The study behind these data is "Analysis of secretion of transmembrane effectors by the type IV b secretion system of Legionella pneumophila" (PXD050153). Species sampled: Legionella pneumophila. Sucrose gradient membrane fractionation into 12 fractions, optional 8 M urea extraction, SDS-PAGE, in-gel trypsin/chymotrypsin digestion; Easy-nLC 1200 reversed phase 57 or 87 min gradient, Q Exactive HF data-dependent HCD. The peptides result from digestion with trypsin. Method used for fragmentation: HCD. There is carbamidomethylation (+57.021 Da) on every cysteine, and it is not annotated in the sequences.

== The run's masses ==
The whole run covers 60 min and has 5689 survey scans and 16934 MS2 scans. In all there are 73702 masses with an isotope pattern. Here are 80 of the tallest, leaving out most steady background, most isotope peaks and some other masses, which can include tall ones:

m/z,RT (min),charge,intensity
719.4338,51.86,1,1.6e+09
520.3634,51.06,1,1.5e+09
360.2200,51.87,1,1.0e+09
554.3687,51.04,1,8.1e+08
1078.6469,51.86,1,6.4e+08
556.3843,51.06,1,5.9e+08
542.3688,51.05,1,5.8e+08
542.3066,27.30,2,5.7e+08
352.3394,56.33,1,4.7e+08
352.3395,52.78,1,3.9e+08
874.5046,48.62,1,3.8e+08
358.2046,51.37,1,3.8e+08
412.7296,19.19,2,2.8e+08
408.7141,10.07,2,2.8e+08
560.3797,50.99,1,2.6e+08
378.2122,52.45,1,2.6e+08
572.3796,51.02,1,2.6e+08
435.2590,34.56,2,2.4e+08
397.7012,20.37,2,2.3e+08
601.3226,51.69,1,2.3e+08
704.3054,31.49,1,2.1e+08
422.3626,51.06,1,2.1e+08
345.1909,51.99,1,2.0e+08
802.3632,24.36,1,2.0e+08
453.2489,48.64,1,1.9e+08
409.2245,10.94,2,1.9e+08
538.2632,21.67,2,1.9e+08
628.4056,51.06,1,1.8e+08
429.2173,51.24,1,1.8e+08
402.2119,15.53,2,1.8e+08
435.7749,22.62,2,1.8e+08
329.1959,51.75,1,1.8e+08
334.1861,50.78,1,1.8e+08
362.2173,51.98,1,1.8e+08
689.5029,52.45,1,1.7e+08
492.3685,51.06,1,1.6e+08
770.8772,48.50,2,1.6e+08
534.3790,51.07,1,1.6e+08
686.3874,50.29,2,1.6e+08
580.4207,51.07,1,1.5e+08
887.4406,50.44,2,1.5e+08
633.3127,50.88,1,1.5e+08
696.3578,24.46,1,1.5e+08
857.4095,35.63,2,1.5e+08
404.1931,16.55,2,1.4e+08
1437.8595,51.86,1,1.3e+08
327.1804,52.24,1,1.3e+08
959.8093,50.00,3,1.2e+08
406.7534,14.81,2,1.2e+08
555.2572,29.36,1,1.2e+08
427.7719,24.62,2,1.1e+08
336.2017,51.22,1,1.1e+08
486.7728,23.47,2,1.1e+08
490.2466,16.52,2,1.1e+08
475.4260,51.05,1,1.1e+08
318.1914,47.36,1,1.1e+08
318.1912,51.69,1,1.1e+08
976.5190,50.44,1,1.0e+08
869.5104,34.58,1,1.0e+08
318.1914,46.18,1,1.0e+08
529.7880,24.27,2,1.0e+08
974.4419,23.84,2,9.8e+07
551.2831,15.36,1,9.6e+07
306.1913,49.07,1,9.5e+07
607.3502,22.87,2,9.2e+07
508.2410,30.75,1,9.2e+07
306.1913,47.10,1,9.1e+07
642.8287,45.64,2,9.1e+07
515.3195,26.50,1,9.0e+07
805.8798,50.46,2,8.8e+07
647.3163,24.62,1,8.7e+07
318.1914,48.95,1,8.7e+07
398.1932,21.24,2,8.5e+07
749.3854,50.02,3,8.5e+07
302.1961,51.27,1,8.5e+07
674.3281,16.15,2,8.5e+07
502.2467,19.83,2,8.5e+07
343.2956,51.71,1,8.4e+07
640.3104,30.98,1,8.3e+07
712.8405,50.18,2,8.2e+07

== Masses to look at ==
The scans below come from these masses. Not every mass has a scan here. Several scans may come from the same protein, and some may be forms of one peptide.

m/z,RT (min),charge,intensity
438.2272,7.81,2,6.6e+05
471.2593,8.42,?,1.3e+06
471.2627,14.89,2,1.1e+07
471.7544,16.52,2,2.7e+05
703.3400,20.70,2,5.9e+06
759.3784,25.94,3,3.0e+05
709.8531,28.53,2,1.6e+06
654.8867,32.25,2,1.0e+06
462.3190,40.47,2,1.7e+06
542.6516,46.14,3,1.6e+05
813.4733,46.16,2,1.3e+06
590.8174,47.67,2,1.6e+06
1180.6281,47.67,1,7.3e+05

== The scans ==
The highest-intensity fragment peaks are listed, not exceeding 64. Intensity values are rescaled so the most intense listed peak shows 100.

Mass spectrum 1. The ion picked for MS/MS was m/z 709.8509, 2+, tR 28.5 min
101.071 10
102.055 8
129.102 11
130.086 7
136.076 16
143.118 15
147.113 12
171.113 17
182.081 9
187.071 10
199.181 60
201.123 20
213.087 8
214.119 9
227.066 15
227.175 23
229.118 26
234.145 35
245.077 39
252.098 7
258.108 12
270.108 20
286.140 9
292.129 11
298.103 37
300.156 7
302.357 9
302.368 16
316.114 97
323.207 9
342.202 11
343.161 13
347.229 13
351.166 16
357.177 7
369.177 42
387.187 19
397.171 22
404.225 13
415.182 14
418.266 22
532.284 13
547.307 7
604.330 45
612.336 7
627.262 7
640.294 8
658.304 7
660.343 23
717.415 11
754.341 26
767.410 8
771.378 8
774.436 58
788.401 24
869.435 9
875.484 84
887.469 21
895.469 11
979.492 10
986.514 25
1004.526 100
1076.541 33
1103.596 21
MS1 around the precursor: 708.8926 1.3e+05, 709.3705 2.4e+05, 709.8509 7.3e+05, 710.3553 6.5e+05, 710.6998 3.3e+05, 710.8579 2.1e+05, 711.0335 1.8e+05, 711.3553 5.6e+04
Likeliest peptide: EDAVETGLGEAISK
Probability correct: 0.90
Protein: Translation initiation factor IF-2 (infB, Q5ZRV4)
Fragment matches:
mz,ion
102.06,a1
129.10,y1-H2O
130.09,y1-NH3
143.12,AV-CO internal
147.11,y1
171.11,AV internal
187.07,DA internal
201.12,IS internal
227.07,b2-H2O
229.12,VE internal
234.15,y2
245.08,b2
258.11,GEA internal
286.14,DAV internal
298.10,b3-H2O
300.16,AVE internal
316.11,b3
347.23,y3
357.18,GLGE internal
387.19,a4
397.17,b4-H2O
415.18,b4
418.27,y4
547.31,y5
604.33,y6
627.26,b6-H2O
717.42,y7
774.44,y8
875.48,y9
986.51,y10-H2O
1004.53,y10
1103.60,y11

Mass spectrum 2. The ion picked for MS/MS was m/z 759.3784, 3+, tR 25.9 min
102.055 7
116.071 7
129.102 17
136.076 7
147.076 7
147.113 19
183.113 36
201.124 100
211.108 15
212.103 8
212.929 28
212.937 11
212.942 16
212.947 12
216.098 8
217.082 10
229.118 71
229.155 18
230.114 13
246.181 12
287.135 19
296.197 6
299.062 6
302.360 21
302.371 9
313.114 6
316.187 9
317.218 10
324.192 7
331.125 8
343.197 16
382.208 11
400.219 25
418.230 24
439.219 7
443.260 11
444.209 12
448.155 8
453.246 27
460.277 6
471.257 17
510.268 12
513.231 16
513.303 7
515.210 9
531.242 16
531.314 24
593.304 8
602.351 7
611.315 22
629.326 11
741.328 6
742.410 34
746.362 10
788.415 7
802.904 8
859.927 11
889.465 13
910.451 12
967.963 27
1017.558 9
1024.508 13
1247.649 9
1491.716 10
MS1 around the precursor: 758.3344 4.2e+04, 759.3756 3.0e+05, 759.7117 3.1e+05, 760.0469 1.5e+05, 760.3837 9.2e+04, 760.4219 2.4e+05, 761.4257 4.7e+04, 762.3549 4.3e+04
Likeliest peptide: EVIDTNIEETEKTEQAEAVK
Probability correct: 0.90
Protein: a variant or close relative of Glycerol-3-phosphate acyltransferase (plsY, Q5ZT09)
Fragment matches:
mz,ion
102.06,a1
129.10,y1-H2O
147.11,y1
201.12,a2
211.11,b2-H2O
229.12,b2
229.16,y2-NH3
246.18,y2
313.11,DTN-H2O internal
317.22,y3
324.19,b3-H2O
331.13,DTN internal
439.22,b4-H2O
444.21,IDTN internal
746.36,y13 2+
802.90,y14 2+
859.93,y15 2+
910.45,y16 2+
967.96,y17 2+
1024.51,y18 2+
1491.72,y13

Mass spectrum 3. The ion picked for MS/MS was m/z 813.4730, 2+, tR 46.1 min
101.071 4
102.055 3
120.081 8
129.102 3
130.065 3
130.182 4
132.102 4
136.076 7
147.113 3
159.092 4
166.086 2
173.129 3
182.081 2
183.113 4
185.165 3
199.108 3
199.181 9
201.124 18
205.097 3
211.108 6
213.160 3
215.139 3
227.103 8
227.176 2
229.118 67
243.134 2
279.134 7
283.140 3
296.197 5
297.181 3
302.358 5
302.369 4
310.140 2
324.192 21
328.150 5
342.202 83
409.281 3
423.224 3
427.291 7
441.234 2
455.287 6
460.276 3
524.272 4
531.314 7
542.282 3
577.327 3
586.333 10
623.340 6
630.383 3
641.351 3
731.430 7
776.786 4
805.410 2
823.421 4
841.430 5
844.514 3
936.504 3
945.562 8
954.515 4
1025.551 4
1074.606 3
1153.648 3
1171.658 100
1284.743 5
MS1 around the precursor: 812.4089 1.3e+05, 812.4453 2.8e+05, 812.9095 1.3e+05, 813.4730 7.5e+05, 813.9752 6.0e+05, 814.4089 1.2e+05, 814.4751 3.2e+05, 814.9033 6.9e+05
Likeliest peptide: EVLIPETITVAELAK
Probability correct: 0.99
Protein: Translation initiation factor IF-2 (infB, Q5ZRV4)
Fragment matches:
mz,ion
102.06,a1
129.10,y1-H2O
147.11,y1
185.17,VL-CO internal
199.11,PE-CO internal
199.18,LI-CO internal
201.12,a2
211.11,b2-H2O
213.16,VL internal
215.14,TI internal
227.10,PE internal
227.18,LI internal
229.12,b2
243.13,EL internal
310.14,PET-H2O internal
324.19,b3-H2O
328.15,PET internal
342.20,b3
427.29,a4
441.23,IPET internal
455.29,b4
460.28,y4
531.31,y5
542.28,PETIT internal
577.33,y11-H2O 2+
586.33,y11 2+
630.38,y6
641.35,PETITV internal
731.43,y7
844.51,y8
945.56,y9
1074.61,y10
1153.65,y11-H2O
1171.66,y11
1284.74,y12

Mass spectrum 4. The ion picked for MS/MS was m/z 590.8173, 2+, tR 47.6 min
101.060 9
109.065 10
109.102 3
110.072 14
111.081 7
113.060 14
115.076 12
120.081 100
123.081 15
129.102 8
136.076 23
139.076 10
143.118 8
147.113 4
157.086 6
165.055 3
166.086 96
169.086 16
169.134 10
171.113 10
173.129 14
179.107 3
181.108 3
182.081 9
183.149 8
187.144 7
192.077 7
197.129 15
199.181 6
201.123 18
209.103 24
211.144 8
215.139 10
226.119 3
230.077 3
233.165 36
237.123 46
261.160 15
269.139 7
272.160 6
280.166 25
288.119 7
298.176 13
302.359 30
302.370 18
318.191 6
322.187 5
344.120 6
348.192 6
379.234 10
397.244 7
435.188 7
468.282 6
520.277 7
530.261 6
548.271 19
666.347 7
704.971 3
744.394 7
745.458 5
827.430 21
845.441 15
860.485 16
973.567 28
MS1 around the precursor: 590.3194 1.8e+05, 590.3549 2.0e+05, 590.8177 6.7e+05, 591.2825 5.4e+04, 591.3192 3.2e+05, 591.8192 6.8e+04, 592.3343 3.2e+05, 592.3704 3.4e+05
Likeliest peptide: FLSAEPVTVAF
Probability correct: 0.99
Protein: Glycerol-3-phosphate acyltransferase (plsY, Q5ZT09)
Fragment matches:
mz,ion
120.08,immonium F
143.12,VA-CO internal
166.09,y1
169.13,PV-CO internal
171.11,VA internal
173.13,LS-CO internal
197.13,PV internal
201.12,LS internal
233.17,a2
237.12,y2
261.16,b2
272.16,LSA internal
280.17,PVT-H2O internal
288.12,SAE internal
298.18,PVT internal
348.19,b3
397.24,PVTV internal
468.28,PVTVA internal
520.28,a5
530.26,b5-H2O
548.27,b5
744.39,b7
827.43,b8-H2O
845.44,b8

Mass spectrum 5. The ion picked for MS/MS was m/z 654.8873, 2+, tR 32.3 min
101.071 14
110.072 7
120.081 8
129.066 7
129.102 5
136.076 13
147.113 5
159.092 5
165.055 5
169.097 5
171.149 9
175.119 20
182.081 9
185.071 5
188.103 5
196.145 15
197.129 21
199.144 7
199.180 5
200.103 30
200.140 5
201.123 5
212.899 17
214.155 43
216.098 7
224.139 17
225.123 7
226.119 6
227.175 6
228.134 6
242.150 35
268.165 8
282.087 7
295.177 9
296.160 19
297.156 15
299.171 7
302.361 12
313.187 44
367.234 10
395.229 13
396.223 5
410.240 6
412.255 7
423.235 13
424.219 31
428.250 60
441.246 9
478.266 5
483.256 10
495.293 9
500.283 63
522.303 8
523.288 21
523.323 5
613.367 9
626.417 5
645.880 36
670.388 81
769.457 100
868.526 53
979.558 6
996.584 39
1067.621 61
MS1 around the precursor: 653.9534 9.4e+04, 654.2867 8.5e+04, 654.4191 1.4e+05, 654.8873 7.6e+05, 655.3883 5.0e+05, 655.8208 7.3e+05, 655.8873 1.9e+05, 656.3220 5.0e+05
Likeliest peptide: QLAQVVGIPVER
Probability correct: 0.99
Protein: Translation initiation factor IF-2 (infB, Q5ZRV4)
Fragment matches:
mz,ion
101.07,a1
171.15,VV-CO internal
175.12,y1
197.13,PV internal
199.14,VV internal
200.10,AQ internal
200.14,QV-CO internal
214.16,a2
224.14,b2-H2O
225.12,b2-NH3
228.13,QV internal
242.15,b2
268.17,GIP internal
295.18,b3-H2O
296.16,b3-NH3
299.17,AQV internal
313.19,b3
367.23,VGIP internal
412.26,LAQV internal
423.24,b4-H2O
424.22,b4-NH3
441.25,b4
483.26,y4-NH3
500.28,y4
522.30,b5-H2O
523.29,b5-NH3
613.37,y5
645.88,p-H2O 2+
670.39,y6
769.46,y7
868.53,y8
979.56,y9-NH3
996.58,y9
1067.62,y10

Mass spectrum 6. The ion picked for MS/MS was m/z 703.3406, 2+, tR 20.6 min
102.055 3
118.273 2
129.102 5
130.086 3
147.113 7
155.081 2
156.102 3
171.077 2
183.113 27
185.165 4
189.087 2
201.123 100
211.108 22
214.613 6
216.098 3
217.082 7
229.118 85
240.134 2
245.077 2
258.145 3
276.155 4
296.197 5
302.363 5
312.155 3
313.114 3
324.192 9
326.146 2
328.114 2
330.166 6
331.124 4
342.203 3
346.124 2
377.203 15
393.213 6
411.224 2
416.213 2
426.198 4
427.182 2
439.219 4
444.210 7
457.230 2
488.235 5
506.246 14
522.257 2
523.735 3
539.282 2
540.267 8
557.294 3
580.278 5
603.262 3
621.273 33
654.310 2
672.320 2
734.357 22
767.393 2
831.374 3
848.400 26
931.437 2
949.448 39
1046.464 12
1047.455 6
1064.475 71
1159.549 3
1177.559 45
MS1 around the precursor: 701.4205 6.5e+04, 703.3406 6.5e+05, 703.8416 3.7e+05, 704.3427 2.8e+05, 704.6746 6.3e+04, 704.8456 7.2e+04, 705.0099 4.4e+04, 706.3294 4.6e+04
Likeliest peptide: EVIDTNIDETEK
Probability correct: 0.99
Protein: Glycerol-3-phosphate acyltransferase (plsY, Q5ZT09)
Fragment matches:
mz,ion
102.06,a1
129.10,y1-H2O
130.09,y1-NH3
147.11,y1
189.09,DT-CO internal
201.12,a2
211.11,b2-H2O
216.10,TN internal
217.08,DT internal
229.12,b2
245.08,DE internal
258.15,y2-H2O
276.16,y2
312.16,IDT-H2O internal
313.11,DTN-H2O internal
324.19,b3-H2O
328.11,DET-H2O internal
330.17,IDT internal
331.12,DTN internal
342.20,b3
346.12,DET internal
377.20,y3
439.22,b4-H2O
444.21,IDTN internal
457.23,b4
488.24,y4-H2O
506.25,y4
523.74,y9-H2O 2+
540.27,b5-H2O
580.28,y10-H2O 2+
603.26,y5-H2O
621.27,y5
654.31,b6-H2O
672.32,b6
734.36,y6
767.39,b7-H2O
831.37,y7-NH3
848.40,y7
931.44,y8-H2O
949.45,y8
1046.46,y9-H2O
1047.46,y9-NH3
1064.48,y9
1159.55,y10-H2O
1177.56,y10

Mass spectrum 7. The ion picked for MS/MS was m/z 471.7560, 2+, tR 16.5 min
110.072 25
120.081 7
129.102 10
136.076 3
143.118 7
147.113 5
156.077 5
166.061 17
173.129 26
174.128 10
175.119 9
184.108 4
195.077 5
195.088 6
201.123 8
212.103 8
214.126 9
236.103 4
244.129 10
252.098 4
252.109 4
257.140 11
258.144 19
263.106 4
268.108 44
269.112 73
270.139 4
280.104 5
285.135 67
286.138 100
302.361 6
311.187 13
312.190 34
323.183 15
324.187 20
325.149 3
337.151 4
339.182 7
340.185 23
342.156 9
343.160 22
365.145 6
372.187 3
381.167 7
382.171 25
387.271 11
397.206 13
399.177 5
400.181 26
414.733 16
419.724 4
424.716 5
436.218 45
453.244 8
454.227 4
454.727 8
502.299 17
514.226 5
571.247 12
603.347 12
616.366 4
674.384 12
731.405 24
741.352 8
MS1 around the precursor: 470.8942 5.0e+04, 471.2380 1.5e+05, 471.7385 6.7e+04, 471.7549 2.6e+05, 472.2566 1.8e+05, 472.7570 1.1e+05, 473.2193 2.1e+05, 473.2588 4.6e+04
Likeliest peptide: NPGATN(+0.98)VLR
Probability correct: 0.90
Protein: Glycerol-3-phosphate acyltransferase (plsY, Q5ZT09)
Fragment matches:
mz,ion
175.12,y1
184.11,a2
195.08,b2-NH3
212.10,b2
252.10,b3-NH3
387.27,y3
414.73,y8 2+
502.30,y4
603.35,y5
674.38,y6
731.41,y7

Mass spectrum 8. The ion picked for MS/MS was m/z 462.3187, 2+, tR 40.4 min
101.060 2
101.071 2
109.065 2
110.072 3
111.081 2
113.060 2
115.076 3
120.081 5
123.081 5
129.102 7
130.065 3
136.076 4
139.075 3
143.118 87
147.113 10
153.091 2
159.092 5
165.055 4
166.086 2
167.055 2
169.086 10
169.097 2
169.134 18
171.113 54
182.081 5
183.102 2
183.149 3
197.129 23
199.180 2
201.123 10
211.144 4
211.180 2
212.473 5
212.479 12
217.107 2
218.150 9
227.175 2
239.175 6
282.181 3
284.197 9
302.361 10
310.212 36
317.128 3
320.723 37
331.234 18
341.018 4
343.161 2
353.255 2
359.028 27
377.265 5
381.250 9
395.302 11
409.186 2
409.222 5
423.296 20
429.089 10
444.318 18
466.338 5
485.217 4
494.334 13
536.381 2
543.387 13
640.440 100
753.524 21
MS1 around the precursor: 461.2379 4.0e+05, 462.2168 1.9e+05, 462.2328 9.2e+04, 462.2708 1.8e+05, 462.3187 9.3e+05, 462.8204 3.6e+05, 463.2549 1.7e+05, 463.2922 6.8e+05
Likeliest peptide: GILPVILAK
Probability correct: 0.50
Alternative assignments: GILPVIIAK, 0.50
Protein: Glycerol-3-phosphate acyltransferase (plsY, Q5ZT09)
Fragment matches, taking the likeliest candidate:
mz,ion
129.10,y1-H2O
143.12,a2
147.11,y1
169.13,PV-CO internal
171.11,b2
183.15,LP-CO internal
197.13,PV internal
199.18,IL-CO internal
201.12,y2-NH3
211.14,LP internal
218.15,y2
227.18,IL internal
284.20,b3
310.21,LPV internal
320.72,y6 2+
331.23,y3
353.26,a4
377.27,y7 2+
381.25,b4
423.30,ILPV internal
444.32,y4
494.33,PVILA internal
543.39,y5
640.44,y6
753.52,y7

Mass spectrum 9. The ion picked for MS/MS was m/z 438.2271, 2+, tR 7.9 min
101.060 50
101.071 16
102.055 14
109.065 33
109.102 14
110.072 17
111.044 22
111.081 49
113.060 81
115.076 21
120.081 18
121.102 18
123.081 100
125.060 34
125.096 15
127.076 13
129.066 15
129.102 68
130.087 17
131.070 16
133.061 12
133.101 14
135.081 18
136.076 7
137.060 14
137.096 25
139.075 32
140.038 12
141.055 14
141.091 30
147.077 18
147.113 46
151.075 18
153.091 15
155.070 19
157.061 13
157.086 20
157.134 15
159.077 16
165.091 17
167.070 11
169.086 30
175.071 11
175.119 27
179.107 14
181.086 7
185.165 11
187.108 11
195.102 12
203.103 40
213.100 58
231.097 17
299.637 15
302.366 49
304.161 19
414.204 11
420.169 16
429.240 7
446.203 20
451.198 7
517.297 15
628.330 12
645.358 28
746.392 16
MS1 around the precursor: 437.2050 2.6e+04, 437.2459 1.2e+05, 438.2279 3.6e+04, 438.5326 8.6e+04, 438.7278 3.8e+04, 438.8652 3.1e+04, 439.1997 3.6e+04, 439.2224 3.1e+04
Likeliest peptide: TEQAEAVK
Probability correct: 0.60
Alternative assignments: something else, 0.40
Protein: Glycerol-3-phosphate acyltransferase (plsY, Q5ZT09), if the peptide is right
Fragment matches:
mz,ion
101.07,immonium Q
102.06,immonium E
129.10,y1-H2O
130.09,y1-NH3
147.11,y1
203.10,a2
231.10,b2
429.24,y4-NH3
517.30,y5
628.33,y6-NH3
645.36,y6

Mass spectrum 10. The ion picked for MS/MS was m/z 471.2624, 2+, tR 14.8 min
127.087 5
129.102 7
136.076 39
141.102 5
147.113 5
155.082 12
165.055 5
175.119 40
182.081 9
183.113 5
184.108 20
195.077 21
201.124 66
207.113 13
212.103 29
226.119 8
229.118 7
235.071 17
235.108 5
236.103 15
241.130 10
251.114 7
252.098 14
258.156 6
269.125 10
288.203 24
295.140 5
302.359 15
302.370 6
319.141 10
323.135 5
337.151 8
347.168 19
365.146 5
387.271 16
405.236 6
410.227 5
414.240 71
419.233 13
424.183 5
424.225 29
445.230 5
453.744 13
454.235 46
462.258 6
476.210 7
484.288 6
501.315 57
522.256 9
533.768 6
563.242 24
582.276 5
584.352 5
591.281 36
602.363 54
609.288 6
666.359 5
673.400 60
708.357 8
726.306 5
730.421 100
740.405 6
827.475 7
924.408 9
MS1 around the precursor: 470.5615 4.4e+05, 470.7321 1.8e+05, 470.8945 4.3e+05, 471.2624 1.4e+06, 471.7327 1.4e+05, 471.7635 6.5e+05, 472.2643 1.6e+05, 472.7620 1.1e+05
Against scan 7, the neutral mass is about 0.99 Da lighter. Recurring here: scan 7's b2, y1 and y3. Shifted by that mass, divided by the ion's charge: scan 7's y4 to 501.32, y5 to 602.36, y6 to 673.40, y7 to 730.42, y8 2+ to 414.24.
Likeliest peptide: NPGATNVLR
Probability correct: 0.99
Protein: Glycerol-3-phosphate acyltransferase (plsY, Q5ZT09)
Fragment matches:
mz,ion
127.09,PG-CO internal
155.08,PG internal
175.12,y1
184.11,a2
195.08,b2-NH3
212.10,b2
226.12,PGA internal
241.13,a3
251.11,b3-H2O
252.10,b3-NH3
269.13,b3
288.20,y2
323.14,b4-NH3
387.27,y3
405.24,y8-H2O 2+
414.24,y8 2+
424.18,b5-NH3
462.26,p-H2O 2+
484.29,y4-NH3
501.32,y4
584.35,y5-H2O
602.36,y5
673.40,y6
730.42,y7
827.48,y8

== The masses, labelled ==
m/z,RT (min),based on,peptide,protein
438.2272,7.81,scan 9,TEQAEAVK (uncertain),"plsY, if the peptide is right"
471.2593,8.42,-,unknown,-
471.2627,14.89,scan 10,NPGATNVLR,plsY
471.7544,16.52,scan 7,NPGATN(+0.98)VLR,plsY
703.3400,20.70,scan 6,EVIDTNIDETEK,plsY
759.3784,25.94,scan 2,EVIDTNIEETEKTEQAEAVK,a variant or close relative of plsY
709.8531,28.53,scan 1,EDAVETGLGEAISK,infB
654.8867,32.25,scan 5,QLAQVVGIPVER,infB
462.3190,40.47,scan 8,GILPVILAK (I or L uncertain),plsY
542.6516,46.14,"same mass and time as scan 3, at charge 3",EVLIPETITVAELAK,infB
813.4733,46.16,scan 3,EVLIPETITVAELAK,infB
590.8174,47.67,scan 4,FLSAEPVTVAF,plsY
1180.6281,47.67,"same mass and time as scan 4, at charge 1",FLSAEPVTVAF,plsY

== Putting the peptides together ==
- Scans 1, 3 and 5: 3 peptides of Translation initiation factor IF-2 (infB, Q5ZRV4). These scans cover residues 8-19, 288-302 and 349-362 of its 868 residues.
- Scans 2, 4, 6, 7, 8 and 10: 5 peptides of Glycerol-3-phosphate acyltransferase (plsY, Q5ZT09) or of its close relatives. Scan 9 may belong here too.